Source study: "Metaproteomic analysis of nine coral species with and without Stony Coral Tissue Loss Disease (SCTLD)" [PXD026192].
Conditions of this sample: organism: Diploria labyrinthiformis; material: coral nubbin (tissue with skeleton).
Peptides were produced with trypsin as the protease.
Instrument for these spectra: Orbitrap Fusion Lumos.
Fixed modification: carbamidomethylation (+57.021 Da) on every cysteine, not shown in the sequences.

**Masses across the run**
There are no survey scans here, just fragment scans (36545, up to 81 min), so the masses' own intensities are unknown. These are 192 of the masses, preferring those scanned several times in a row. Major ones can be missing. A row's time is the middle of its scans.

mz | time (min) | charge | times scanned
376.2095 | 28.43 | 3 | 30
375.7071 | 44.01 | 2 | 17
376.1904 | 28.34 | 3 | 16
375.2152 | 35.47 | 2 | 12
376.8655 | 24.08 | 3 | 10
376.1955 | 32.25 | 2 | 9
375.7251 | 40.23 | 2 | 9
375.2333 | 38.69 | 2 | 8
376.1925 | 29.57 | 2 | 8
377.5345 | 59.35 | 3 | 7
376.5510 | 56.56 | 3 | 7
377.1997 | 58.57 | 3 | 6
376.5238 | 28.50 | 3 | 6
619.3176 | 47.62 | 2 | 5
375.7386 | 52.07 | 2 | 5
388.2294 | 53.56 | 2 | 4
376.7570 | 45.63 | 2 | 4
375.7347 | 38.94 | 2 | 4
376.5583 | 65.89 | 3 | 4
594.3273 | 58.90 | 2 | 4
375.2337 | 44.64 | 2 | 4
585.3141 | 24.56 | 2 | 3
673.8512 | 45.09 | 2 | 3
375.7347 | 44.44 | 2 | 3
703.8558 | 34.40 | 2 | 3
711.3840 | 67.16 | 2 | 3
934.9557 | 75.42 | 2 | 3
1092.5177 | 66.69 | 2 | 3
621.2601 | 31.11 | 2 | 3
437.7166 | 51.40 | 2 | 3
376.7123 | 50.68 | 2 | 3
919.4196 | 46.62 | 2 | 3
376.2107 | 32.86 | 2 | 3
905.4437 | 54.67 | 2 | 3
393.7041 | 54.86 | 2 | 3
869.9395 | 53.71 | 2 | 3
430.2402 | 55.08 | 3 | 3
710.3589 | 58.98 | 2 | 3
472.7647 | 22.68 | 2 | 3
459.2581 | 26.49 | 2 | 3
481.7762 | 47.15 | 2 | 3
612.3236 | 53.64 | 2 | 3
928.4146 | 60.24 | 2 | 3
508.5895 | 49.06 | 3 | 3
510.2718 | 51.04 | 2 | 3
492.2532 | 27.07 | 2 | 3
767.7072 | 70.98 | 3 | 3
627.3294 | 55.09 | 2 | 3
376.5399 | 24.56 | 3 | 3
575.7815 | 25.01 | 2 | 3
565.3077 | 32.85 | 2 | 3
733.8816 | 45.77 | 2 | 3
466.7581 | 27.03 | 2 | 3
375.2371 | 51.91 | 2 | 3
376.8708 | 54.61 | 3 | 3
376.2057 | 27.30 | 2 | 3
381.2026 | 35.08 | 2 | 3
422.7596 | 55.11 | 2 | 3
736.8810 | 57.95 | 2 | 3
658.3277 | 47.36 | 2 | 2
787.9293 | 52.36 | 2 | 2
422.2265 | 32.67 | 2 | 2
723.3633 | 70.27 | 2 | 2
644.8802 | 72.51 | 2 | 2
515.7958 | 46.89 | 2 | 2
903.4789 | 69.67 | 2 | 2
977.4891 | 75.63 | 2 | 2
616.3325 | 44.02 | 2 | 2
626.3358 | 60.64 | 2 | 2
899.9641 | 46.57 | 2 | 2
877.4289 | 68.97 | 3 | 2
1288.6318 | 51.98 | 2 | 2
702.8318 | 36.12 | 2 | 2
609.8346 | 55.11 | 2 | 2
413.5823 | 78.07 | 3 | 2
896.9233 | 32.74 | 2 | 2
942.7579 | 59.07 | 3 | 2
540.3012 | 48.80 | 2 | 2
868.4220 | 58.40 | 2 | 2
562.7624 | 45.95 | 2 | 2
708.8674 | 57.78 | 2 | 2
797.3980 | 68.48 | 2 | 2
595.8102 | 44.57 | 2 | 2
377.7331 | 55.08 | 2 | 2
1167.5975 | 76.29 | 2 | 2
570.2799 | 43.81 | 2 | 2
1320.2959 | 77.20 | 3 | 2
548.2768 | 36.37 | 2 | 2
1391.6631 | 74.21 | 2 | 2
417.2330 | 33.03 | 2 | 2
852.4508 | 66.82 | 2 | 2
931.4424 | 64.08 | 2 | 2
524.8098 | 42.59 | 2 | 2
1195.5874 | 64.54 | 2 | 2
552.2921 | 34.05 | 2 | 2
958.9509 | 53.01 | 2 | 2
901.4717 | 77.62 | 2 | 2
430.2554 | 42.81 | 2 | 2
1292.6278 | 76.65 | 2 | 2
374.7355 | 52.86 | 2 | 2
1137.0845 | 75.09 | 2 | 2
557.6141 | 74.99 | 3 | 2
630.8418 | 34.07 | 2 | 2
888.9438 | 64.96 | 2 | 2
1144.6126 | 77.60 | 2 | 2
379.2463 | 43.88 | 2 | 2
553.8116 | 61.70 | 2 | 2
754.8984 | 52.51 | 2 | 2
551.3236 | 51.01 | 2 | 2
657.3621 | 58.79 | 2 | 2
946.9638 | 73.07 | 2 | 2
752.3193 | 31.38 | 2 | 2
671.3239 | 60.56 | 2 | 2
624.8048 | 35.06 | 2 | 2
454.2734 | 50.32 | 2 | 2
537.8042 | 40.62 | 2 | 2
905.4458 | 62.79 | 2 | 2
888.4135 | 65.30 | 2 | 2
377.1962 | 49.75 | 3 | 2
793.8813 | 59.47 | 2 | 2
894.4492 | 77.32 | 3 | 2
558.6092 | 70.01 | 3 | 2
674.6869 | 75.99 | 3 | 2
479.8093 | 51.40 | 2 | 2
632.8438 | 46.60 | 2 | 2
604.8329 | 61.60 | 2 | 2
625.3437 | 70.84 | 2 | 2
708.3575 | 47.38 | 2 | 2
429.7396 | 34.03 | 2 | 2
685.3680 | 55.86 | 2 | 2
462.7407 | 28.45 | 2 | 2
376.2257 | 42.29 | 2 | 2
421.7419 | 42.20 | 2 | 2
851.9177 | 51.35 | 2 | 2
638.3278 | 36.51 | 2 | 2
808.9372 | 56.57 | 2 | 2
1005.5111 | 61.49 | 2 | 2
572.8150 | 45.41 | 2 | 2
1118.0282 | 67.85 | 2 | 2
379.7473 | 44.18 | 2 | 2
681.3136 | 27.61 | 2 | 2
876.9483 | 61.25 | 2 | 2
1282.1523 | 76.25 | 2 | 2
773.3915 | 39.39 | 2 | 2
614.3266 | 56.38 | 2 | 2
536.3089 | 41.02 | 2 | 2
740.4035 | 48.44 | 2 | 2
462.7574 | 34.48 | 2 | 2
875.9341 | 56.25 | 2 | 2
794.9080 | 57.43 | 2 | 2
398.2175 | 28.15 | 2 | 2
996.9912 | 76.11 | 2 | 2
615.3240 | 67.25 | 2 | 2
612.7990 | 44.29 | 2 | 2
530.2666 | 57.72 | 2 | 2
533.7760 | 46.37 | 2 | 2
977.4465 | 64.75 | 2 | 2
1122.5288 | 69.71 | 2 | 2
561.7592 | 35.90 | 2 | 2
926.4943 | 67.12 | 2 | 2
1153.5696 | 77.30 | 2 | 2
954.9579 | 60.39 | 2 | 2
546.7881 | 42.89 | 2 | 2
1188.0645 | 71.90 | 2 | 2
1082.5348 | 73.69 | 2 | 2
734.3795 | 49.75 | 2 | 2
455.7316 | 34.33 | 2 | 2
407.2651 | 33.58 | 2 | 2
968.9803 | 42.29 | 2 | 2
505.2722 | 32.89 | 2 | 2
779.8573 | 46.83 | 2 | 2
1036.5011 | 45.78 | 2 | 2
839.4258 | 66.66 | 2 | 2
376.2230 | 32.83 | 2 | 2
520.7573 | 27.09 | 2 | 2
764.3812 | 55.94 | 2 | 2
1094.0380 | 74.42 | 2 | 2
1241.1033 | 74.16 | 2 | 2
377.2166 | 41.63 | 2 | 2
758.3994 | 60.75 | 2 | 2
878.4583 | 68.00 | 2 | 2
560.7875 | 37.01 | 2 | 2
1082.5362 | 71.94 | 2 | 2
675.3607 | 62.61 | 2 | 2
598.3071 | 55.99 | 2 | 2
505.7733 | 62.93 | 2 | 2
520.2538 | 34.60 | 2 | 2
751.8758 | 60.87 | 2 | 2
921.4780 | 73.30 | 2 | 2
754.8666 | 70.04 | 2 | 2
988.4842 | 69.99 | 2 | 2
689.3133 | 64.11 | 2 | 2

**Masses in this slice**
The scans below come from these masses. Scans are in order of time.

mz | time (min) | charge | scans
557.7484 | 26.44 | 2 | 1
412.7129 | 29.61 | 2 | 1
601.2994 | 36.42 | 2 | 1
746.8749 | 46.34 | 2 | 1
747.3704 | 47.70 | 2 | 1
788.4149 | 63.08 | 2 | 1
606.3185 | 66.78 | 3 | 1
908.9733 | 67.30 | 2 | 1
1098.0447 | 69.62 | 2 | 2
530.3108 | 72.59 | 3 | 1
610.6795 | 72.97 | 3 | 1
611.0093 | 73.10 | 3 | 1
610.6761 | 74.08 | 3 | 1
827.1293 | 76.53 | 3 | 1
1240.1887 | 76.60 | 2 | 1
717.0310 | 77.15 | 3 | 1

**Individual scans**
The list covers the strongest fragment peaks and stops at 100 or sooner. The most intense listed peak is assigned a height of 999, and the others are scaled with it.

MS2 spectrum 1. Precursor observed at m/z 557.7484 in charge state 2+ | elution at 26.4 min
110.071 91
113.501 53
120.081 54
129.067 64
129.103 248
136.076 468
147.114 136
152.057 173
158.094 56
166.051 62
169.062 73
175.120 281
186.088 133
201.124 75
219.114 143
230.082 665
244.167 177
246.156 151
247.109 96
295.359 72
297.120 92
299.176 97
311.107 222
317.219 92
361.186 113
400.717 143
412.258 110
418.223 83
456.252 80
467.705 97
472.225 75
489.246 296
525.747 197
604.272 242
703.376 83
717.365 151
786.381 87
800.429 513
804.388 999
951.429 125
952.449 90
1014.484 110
Candidate peptides:
#1 YM[Oxidation]SLDQGER	confident
Labelled peaks: {"imm. Y": 136.076, "y1-NH3": 158.094, "y1": 175.120, "internal QG": 186.088, "internal SL": 201.124, "b2-CH4SO": 247.109, "b2": 311.107, "y3": 361.186, "y8-NH3 2+": 467.705, "y4-NH3": 472.225, "y4": 489.246, "p-CH4SO 2+": 525.747, "y5": 604.272, "y6": 717.365, "y7-H2O": 786.381, "y7": 804.388, "y8": 951.429}

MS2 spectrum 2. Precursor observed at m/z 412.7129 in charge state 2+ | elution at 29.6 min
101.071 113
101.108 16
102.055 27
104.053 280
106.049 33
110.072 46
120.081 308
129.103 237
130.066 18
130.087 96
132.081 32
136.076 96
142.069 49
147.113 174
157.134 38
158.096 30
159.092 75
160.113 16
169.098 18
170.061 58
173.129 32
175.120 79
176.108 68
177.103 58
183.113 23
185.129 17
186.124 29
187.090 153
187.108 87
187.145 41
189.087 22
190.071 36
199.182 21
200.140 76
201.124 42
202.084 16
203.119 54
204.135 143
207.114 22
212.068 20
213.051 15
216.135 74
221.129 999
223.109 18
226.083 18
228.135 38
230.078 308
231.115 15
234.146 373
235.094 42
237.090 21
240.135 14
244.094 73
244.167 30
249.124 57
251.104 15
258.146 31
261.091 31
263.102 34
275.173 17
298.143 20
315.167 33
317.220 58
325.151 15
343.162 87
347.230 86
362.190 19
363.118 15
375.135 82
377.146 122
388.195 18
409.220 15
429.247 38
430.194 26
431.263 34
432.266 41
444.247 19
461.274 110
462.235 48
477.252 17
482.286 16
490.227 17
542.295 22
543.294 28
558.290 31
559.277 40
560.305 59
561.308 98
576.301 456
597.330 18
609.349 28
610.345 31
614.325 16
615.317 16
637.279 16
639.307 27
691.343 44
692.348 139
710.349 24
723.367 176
Candidate peptides:
#1 TFDNISK	confident
Labelled peaks: {"imm. K": 101.108, "imm. F": 120.081, "y1-H2O": 129.103, "y1-NH3": 130.087, "y1": 147.113, "internal IS-CO": 173.129, "internal IS-H2O": 183.113, "internal NI-CO": 200.140, "internal IS": 201.124, "internal DN-CO": 202.084, "y2-H2O": 216.135, "a2": 221.129, "internal NI": 228.135, "internal DN": 230.078, "b2-H2O": 231.115, "y2": 234.146, "b2": 249.124, "internal FD": 263.102, "internal NIS": 315.167, "internal DNI": 343.162, "y3": 347.230, "y6 2+": 362.190, "internal FDN": 377.146, "internal DNIS": 430.194, "y4-NH3": 444.247, "y4": 461.274, "y5-H2O": 558.290, "y5-NH3": 559.277, "y5": 576.301, "y6": 723.367}

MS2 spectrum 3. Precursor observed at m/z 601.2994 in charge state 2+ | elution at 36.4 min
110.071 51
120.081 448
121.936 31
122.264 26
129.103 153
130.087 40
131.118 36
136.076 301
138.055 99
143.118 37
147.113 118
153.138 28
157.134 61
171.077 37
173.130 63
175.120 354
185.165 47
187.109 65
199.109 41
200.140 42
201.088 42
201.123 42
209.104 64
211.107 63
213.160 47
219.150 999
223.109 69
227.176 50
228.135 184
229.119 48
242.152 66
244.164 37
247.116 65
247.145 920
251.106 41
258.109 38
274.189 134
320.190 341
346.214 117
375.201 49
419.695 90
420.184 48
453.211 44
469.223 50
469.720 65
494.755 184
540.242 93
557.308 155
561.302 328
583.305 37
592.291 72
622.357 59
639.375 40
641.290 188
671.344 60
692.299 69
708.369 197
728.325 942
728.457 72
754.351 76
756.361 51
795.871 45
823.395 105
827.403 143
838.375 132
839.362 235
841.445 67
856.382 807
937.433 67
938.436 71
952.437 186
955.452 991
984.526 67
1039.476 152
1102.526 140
Candidate peptides:
#1 VFVQSTSYN[Deamidated]R	confident
Labelled peaks: {"imm. F": 120.081, "imm. Y": 136.076, "y1": 175.120, "internal VQ-CO": 200.140, "a2": 219.150, "internal SY-CO": 223.109, "internal VQ": 228.135, "b2": 247.145, "internal SY": 251.106, "b3": 346.214, "internal FVQ": 375.201, "y7-NH3 2+": 420.184, "y3": 453.211, "y8-H2O 2+": 469.223, "y8-NH3 2+": 469.720, "y4": 540.242, "b5": 561.302, "p-H2O 2+": 592.291, "y5": 641.290, "y6": 728.325, "y7-H2O": 838.375, "y7-NH3": 839.362, "y7": 856.382, "y8-H2O": 937.433, "y8-H2O iso1": 938.436, "y8": 955.452, "y9": 1102.526}

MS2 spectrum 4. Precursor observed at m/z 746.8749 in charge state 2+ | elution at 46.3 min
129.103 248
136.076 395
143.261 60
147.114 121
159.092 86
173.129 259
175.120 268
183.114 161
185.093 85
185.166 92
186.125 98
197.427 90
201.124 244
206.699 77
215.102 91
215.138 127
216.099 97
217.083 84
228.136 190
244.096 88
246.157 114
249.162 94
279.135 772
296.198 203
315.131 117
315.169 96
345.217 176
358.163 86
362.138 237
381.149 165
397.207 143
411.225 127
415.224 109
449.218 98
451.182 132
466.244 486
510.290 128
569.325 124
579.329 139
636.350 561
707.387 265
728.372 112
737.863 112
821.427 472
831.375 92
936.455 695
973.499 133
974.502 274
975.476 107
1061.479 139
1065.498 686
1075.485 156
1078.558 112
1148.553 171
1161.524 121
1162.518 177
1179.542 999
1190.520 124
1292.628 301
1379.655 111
Candidate peptides:
#1 LSINEDNAGIGYAR	confident
Labelled peaks: {"imm. Y": 136.076, "a2": 173.129, "y1": 175.120, "b2-H2O": 183.114, "b2": 201.124, "internal NE-CO": 216.099, "internal IN": 228.136, "internal NE": 244.096, "y2": 246.157, "b3-H2O": 296.198, "internal SIN": 315.169, "y4-NH3": 449.218, "y4": 466.244, "y5": 579.329, "y6": 636.350, "y7": 707.387, "p-H2O 2+": 737.863, "y8": 821.427, "y9": 936.455, "y10": 1065.498, "y11-H2O": 1161.524, "y11-NH3": 1162.518, "y11": 1179.542, "y12": 1292.628, "y13": 1379.655}

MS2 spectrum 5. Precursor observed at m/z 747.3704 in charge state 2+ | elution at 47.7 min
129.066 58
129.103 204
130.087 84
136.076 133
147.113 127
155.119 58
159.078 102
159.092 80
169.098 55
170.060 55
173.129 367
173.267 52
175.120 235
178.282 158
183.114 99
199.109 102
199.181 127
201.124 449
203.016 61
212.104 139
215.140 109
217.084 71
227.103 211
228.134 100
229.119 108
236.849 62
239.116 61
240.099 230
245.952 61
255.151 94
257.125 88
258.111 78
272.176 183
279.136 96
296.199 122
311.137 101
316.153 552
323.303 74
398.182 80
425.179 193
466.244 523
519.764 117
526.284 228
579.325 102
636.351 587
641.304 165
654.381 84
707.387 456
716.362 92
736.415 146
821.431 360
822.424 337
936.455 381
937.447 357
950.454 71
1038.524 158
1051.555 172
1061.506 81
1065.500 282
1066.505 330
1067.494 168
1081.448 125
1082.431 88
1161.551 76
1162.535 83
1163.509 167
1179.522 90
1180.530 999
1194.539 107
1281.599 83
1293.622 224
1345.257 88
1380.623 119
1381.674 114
Relative to scan 4, the neutral mass is about 0.99 Da heavier. Recurring here: that scan's y1, y4, y5, y6, y7, y8, y9 and y10. Moved by the same mass: that scan's y11 to 1180.530, y12 to 1293.622.
Candidate peptides:
#1 LSIN[Deamidated]EDNAGIGYAR	confident
Labelled peaks: {"internal AG": 129.066, "imm. Y": 136.076, "a2": 173.129, "y1": 175.120, "b2-H2O": 183.114, "b2": 201.124, "internal GIG": 228.134, "internal IN[Deamidated]": 229.119, "b3-H2O": 296.199, "internal SIN[Deamidated]": 316.153, "y4": 466.244, "y5": 579.325, "y6": 636.351, "y7": 707.387, "y8": 821.431, "y9": 936.455, "y10": 1065.500, "y10 iso1": 1066.505, "y11-NH3": 1163.509, "y11": 1180.530, "y12": 1293.622}

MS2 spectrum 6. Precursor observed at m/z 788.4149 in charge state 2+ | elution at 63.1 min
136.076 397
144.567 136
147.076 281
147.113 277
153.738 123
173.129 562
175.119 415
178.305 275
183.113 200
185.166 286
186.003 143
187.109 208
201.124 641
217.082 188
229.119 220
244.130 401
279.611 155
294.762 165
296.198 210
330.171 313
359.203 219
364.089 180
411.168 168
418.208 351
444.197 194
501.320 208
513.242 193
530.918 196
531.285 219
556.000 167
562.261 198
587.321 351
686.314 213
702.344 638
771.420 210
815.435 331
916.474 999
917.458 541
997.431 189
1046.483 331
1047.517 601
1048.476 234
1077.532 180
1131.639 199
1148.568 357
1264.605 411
Candidate peptides:
#1 ISLNTMTLN[Deamidated]VESPR	confident
Labelled peaks: {"a2": 173.129, "y1": 175.119, "b2-H2O": 183.113, "b2": 201.124, "internal ES": 217.082, "internal LN[Deamidated]": 229.119, "b3-H2O": 296.198, "y3": 359.203, "y5": 587.321, "y6": 702.344, "y7": 815.435, "y8": 916.474, "y9": 1047.517, "y10": 1148.568}

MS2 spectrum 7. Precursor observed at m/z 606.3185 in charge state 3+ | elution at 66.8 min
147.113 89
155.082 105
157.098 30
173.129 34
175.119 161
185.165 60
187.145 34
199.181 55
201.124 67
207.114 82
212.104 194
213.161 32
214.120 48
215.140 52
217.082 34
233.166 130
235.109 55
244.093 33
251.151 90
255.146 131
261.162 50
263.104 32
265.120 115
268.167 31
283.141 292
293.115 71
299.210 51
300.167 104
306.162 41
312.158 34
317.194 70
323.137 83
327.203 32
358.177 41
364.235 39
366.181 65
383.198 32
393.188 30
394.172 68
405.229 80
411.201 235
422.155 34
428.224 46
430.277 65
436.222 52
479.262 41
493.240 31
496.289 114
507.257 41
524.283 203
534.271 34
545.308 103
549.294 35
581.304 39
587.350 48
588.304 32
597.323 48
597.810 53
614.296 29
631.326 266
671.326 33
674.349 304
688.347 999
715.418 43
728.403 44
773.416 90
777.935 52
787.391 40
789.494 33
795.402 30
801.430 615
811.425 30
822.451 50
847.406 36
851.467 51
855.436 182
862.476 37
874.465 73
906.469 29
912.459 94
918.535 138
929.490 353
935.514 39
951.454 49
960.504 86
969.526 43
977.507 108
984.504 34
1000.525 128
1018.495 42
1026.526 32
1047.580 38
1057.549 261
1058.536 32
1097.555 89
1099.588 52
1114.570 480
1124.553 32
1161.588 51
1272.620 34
Candidate peptides:
#1 GVGIISEGTETVEDIAAR	probable
Labelled peaks: {"b2": 157.098, "y1": 175.119, "b3": 214.120, "a4": 299.210, "y3-NH3": 300.167, "y3": 317.194, "b4": 327.203, "y4": 430.277, "y5": 545.308, "y6": 674.349, "y7": 773.416, "y8": 874.465, "y11": 1161.588, "b13": 1272.620}

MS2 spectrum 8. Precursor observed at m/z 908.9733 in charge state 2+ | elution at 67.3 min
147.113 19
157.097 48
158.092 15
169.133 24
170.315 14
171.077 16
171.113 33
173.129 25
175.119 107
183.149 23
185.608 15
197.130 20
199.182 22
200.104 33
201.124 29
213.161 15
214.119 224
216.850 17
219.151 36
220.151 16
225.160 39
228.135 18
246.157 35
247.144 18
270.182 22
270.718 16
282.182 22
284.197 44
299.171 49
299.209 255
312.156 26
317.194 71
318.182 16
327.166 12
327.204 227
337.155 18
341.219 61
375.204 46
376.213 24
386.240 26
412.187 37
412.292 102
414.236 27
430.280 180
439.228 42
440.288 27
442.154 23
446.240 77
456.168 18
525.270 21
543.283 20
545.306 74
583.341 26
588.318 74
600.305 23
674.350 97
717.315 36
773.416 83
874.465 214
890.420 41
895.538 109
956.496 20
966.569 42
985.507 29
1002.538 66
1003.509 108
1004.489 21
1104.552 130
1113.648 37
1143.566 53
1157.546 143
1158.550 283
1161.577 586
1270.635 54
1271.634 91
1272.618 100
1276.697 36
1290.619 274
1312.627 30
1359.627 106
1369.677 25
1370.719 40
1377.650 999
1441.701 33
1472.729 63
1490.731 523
The same neutral mass as scan 7, in a different charge state. Recurring here: that scan's y1, y3, y4, y5, y6, y7, y8 and y11.
Candidate peptides:
#1 GVGIISEGTETVEDIAAR	confident
Labelled peaks: {"b2": 157.097, "y1-NH3": 158.092, "internal GI": 171.113, "internal IS-CO": 173.129, "y1": 175.119, "internal IS": 201.124, "b3": 214.119, "y2": 246.157, "internal VGI": 270.182, "internal GII": 284.197, "a4": 299.209, "y3": 317.194, "b4": 327.204, "a5": 412.292, "y4": 430.280, "b5": 440.288, "y5": 545.306, "y6": 674.350, "y7": 773.416, "y8": 874.465, "y9": 1003.509, "y10": 1104.552, "y11-H2O": 1143.566, "y11": 1161.577, "y12": 1290.619, "y13": 1377.650, "y14-H2O": 1472.729, "y14": 1490.731}

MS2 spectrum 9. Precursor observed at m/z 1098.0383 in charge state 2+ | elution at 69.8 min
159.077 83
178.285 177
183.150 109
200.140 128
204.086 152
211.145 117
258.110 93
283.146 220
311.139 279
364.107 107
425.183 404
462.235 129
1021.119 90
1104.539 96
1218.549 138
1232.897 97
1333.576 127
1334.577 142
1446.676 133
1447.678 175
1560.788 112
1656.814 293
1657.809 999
Candidate peptides:
#1 FYNIPIIDDDEGQAVSELR with an M+1 precursor	likely
#2 FYNIPIIDDDEGQ[Deamidated]AVSELR	unlikely
The extra dalton could be deamidation or an isotope peak.
Labelled peaks under the best match: {"a2": 283.146, "b2": 311.139, "b3": 425.183, "y11": 1218.549, "y12": 1333.576, "y12 iso1": 1334.577, "y13": 1446.676, "y13 iso1": 1447.678, "y15": 1656.814, "y15 iso1": 1657.809}

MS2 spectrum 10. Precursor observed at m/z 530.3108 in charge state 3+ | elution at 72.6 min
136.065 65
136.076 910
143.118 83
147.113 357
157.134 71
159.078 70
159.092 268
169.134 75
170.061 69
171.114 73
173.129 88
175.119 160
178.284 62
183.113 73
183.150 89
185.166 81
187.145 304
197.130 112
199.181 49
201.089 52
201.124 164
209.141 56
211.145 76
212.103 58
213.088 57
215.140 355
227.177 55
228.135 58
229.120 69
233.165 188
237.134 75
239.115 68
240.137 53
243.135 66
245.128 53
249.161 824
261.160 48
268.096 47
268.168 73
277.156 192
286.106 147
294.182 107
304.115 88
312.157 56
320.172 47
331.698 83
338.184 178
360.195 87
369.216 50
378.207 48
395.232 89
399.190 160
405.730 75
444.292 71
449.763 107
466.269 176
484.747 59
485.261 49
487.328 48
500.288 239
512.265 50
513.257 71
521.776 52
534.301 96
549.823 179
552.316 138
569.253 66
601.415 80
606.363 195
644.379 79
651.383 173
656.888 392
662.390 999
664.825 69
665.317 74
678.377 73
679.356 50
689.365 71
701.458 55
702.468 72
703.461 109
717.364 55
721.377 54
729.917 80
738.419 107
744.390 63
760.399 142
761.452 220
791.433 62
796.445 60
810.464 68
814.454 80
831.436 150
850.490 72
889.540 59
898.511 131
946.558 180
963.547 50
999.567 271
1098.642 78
Candidate peptides:
#1 LYTLVTHVPVATFK	confident
Labelled peaks: {"imm. Y": 136.076, "internal VA-CO": 143.118, "y1": 147.113, "internal VP-CO": 169.134, "internal VA": 171.114, "internal VT-CO": 173.129, "internal VT-H2O": 183.113, "internal TL-CO": 187.145, "internal VP": 197.130, "internal VT": 201.124, "internal HV-CO": 209.141, "internal TL": 215.140, "internal HV": 237.134, "internal TH": 239.115, "a2": 249.161, "internal PVA": 268.168, "b2": 277.156, "y2": 294.182, "internal VTH-H2O": 320.172, "y6 2+": 331.698, "internal VTH": 338.184, "b3-H2O": 360.195, "internal PVAT": 369.216, "b3": 378.207, "y3": 395.232, "b7-H2O 2+": 405.730, "y8 2+": 449.763, "y4": 466.269, "y9 2+": 500.288, "y10 2+": 549.823, "y11 2+": 606.363, "y6-H2O": 644.379, "y12 2+": 656.888, "y6": 662.390, "y13 2+": 738.419, "y7": 761.452, "y8": 898.511, "y9": 999.567, "y10": 1098.642}

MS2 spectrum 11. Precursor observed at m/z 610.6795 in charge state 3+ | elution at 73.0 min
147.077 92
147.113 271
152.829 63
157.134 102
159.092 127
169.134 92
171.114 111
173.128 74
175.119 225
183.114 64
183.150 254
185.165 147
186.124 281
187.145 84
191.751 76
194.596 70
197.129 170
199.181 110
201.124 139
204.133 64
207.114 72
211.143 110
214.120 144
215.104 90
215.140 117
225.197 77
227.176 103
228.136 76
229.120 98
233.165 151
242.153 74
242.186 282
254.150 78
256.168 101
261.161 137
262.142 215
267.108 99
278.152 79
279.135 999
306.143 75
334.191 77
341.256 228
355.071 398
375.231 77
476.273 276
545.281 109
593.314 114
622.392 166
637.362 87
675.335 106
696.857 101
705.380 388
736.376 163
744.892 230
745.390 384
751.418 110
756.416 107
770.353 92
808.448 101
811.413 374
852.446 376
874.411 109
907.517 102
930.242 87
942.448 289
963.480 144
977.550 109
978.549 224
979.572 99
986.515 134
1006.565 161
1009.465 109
Candidate peptides:
#1 LKVPPSIN[Deamidated]QFTQTLDK	possible
#2 LKVPPSINQFTQTLDK with an M+1 precursor	unlikely
#3 LKVPPSINQ[Deamidated]FTQTLDK	unlikely
The extra dalton could be deamidation or an isotope peak.
Labelled peaks under the best match: {"y1": 147.113, "b4-NH3 2+": 211.143, "b2": 242.186, "y2": 262.142, "b3": 341.256, "y4": 476.273, "b6": 622.392, "y12 2+": 696.857, "y6": 705.380, "y13-H2O 2+": 736.376, "y13 2+": 745.390, "y7": 852.446, "y8-NH3": 963.480, "b9": 978.549}

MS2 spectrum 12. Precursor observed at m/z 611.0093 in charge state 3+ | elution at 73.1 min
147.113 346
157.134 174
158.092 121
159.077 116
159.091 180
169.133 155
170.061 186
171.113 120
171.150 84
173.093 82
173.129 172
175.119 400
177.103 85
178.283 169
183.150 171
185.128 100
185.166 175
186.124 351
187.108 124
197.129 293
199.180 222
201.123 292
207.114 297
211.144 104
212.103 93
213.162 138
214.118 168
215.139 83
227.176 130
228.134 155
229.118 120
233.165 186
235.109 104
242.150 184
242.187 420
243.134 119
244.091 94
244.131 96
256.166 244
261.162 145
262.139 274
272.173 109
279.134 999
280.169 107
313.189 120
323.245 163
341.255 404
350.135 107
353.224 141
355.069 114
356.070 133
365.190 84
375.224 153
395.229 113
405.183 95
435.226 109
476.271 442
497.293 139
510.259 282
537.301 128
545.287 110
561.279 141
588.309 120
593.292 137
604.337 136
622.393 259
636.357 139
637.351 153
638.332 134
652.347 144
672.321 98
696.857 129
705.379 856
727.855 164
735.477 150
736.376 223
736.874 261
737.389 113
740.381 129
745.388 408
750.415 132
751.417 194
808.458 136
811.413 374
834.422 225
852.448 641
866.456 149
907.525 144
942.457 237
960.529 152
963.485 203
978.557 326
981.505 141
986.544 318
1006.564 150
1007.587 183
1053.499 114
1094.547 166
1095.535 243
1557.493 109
Candidate peptides:
#1 LKVPPSIN[Deamidated]QFTQTLDK with an M+1 precursor	possible
#2 LKVPPSINQ[Deamidated]FTQTLDK with an M+1 precursor	unlikely
Labelled peaks under the best match: {"y1": 147.113, "b4-NH3 2+": 211.144, "b2": 242.187, "y2-H2O": 244.131, "y2": 262.139, "b3-H2O": 323.245, "b3": 341.255, "y3": 375.224, "internal PPSI": 395.229, "y4": 476.271, "internal PPSIN[Deamidated]": 510.259, "b6": 622.393, "y12 2+": 696.857, "y6": 705.379, "b7": 735.477, "y13-H2O 2+": 736.376, "y13-NH3 2+": 736.874, "y13 2+": 745.388, "y7": 852.448, "y8-NH3": 963.485, "b9": 978.557, "y9": 1095.535}

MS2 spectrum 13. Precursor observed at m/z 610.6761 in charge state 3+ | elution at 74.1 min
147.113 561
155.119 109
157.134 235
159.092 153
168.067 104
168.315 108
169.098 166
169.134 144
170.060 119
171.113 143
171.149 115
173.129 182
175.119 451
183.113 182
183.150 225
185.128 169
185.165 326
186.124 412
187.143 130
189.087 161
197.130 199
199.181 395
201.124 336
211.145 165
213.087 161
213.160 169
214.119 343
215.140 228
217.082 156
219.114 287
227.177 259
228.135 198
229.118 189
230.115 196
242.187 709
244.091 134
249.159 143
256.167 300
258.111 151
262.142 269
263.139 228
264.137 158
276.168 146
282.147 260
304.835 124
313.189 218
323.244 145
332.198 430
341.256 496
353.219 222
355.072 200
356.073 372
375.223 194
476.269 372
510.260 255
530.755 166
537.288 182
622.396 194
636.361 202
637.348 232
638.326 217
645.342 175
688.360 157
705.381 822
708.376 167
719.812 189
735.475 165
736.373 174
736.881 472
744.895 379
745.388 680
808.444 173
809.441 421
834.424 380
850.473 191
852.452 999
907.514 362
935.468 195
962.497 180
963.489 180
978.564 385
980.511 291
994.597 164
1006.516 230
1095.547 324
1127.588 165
Candidate peptides:
#1 LKVPPSIN[Deamidated]QFTQTLDK	probable
Labelled peaks: {"y1": 147.113, "b4-NH3 2+": 211.145, "b2": 242.187, "y2": 262.142, "internal PPS-H2O": 264.137, "internal PPS": 282.147, "b3-H2O": 323.244, "b3": 341.256, "y3": 375.223, "y4": 476.269, "internal PPSIN[Deamidated]": 510.260, "b6": 622.396, "y6-NH3": 688.360, "y6": 705.381, "b7": 735.475, "y13-H2O 2+": 736.373, "y13-NH3 2+": 736.881, "y13 2+": 745.388, "y7": 852.452, "y8-H2O": 962.497, "y8-NH3": 963.489, "b9": 978.564, "y8": 980.511, "y9": 1095.547}

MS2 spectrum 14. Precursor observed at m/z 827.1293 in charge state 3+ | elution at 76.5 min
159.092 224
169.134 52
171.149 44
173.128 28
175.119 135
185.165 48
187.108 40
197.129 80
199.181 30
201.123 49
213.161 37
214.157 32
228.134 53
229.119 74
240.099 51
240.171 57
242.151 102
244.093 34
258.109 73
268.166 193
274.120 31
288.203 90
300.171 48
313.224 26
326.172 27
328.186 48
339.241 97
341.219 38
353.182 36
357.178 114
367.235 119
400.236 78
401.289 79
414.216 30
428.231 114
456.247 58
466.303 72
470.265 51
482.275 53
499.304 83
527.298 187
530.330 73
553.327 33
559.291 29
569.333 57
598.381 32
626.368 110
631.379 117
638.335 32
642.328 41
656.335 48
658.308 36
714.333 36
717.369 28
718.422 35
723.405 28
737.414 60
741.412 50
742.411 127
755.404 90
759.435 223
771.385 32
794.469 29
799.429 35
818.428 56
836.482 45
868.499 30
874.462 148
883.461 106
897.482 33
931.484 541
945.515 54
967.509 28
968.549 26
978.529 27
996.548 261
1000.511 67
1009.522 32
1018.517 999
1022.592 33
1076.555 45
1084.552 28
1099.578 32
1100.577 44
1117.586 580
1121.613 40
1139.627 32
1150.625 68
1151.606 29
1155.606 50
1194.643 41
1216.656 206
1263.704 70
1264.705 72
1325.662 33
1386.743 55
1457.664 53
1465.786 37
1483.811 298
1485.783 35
Candidate peptides:
#1 GALWVVEQIPGLVVSGDQTEILR	confident
Labelled peaks: {"imm. W": 159.092, "y1": 175.119, "internal LV-CO": 185.165, "internal VS": 187.108, "internal VE-CO": 201.123, "internal LV": 213.161, "a3": 214.157, "internal VE": 229.119, "internal EQ-H2O": 240.099, "b3": 242.151, "internal DQ": 244.093, "internal EQ": 258.109, "internal IPG": 268.166, "y2": 288.203, "internal LW": 300.171, "internal VVE": 328.186, "internal VEQ": 357.178, "internal PGLV": 367.235, "a4": 400.236, "y3": 401.289, "b4": 428.231, "internal VVEQ": 456.247, "internal PGLVV": 466.303, "internal VEQI": 470.265, "a5": 499.304, "b5": 527.298, "y4": 530.330, "y10 2+": 559.291, "b6": 626.368, "y5": 631.379, "y14 2+": 742.411, "b7": 755.404, "y6": 759.435, "y7": 874.462, "b8": 883.461, "y8": 931.484, "b9-H2O": 978.529, "b9": 996.548, "y9-H2O": 1000.511, "y9": 1018.517, "y10-H2O": 1099.578, "y10": 1117.586, "b11": 1150.625, "y11": 1216.656, "b12": 1263.704, "b12 iso1": 1264.705, "y13": 1386.743, "y14-H2O": 1465.786, "y14": 1483.811}

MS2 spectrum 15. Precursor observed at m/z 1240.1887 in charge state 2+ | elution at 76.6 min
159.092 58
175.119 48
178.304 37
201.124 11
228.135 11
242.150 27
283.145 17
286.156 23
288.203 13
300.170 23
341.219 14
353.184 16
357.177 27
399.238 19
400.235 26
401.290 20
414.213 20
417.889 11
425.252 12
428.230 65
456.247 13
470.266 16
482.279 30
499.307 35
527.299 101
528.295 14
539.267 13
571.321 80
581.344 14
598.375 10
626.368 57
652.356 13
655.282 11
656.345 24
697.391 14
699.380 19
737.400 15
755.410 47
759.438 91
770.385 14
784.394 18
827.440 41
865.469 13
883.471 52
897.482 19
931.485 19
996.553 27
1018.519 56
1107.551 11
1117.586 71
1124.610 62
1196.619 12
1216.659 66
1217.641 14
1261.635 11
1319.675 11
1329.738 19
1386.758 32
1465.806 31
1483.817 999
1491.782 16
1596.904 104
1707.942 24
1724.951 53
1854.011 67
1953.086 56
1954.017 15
The same neutral mass as scan 14, at another charge and at about the same time. The peaks in common include that scan's y3, y6, y8, y9, y10, y11, y13 and y14.
Candidate peptides:
#1 GALWVVEQIPGLVVSGDQTEILR	confident
Labelled peaks: {"imm. W": 159.092, "y1": 175.119, "b3": 242.150, "internal WV": 286.156, "y2": 288.203, "internal LW": 300.170, "internal VEQ": 357.177, "internal LWV": 399.238, "a4": 400.235, "y3": 401.290, "b4": 428.230, "internal VVEQ": 456.247, "internal VEQI": 470.266, "a5": 499.307, "b5": 527.299, "a6": 598.375, "b6": 626.368, "b7-H2O": 737.400, "b7": 755.410, "y6": 759.438, "b8": 883.471, "y8": 931.485, "b9": 996.553, "y9": 1018.519, "y10": 1117.586, "y11": 1216.659, "y12": 1329.738, "y13": 1386.758, "y14-H2O": 1465.806, "y14": 1483.817, "y15": 1596.904, "y16-NH3": 1707.942, "y16": 1724.951, "y17": 1854.011, "y18": 1953.086}

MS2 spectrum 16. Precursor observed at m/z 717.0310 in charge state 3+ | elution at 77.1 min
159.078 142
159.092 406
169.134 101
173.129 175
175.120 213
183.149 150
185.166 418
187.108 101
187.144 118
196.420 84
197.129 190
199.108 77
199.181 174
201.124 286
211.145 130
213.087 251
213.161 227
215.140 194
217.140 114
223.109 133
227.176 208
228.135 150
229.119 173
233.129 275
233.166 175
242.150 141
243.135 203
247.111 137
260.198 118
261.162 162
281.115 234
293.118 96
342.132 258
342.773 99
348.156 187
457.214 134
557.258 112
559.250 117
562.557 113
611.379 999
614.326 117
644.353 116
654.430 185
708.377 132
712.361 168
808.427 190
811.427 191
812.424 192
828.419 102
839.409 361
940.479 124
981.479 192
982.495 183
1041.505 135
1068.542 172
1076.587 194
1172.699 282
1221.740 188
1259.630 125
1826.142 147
Candidate peptides:
#1 LPELIDMGAQVAAGMAYLER with an M+1 precursor	likely
#2 LPELIDMGAQ[Deamidated]VAAGMAYLER	unlikely
The extra dalton could be deamidation or an isotope peak.
Labelled peaks under the best match: {"y1": 175.120, "a2": 183.149, "b2": 211.145, "b7": 812.424, "y7": 839.409, "b9": 940.479, "y9": 981.479, "b10": 1068.542}

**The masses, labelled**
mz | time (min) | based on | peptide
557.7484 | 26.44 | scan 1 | YM[Oxidation]SLDQGER
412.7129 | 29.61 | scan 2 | TFDNISK
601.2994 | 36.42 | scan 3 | VFVQSTSYN[Deamidated]R
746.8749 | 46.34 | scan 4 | LSINEDNAGIGYAR
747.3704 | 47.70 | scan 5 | LSIN[Deamidated]EDNAGIGYAR
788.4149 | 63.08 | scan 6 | ISLNTMTLN[Deamidated]VESPR
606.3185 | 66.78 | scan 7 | GVGIISEGTETVEDIAAR
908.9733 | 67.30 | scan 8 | GVGIISEGTETVEDIAAR
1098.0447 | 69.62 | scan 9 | FYNIPIIDDDEGQAVSELR with an M+1 precursor (uncertain)
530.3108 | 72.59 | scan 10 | LYTLVTHVPVATFK
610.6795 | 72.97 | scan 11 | LKVPPSIN[Deamidated]QFTQTLDK (uncertain)
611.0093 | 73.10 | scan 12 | LKVPPSIN[Deamidated]QFTQTLDK with an M+1 precursor (uncertain)
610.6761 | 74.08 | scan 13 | LKVPPSIN[Deamidated]QFTQTLDK
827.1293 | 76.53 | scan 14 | GALWVVEQIPGLVVSGDQTEILR
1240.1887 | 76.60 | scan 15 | GALWVVEQIPGLVVSGDQTEILR
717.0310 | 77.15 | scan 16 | LPELIDMGAQVAAGMAYLER with an M+1 precursor (uncertain)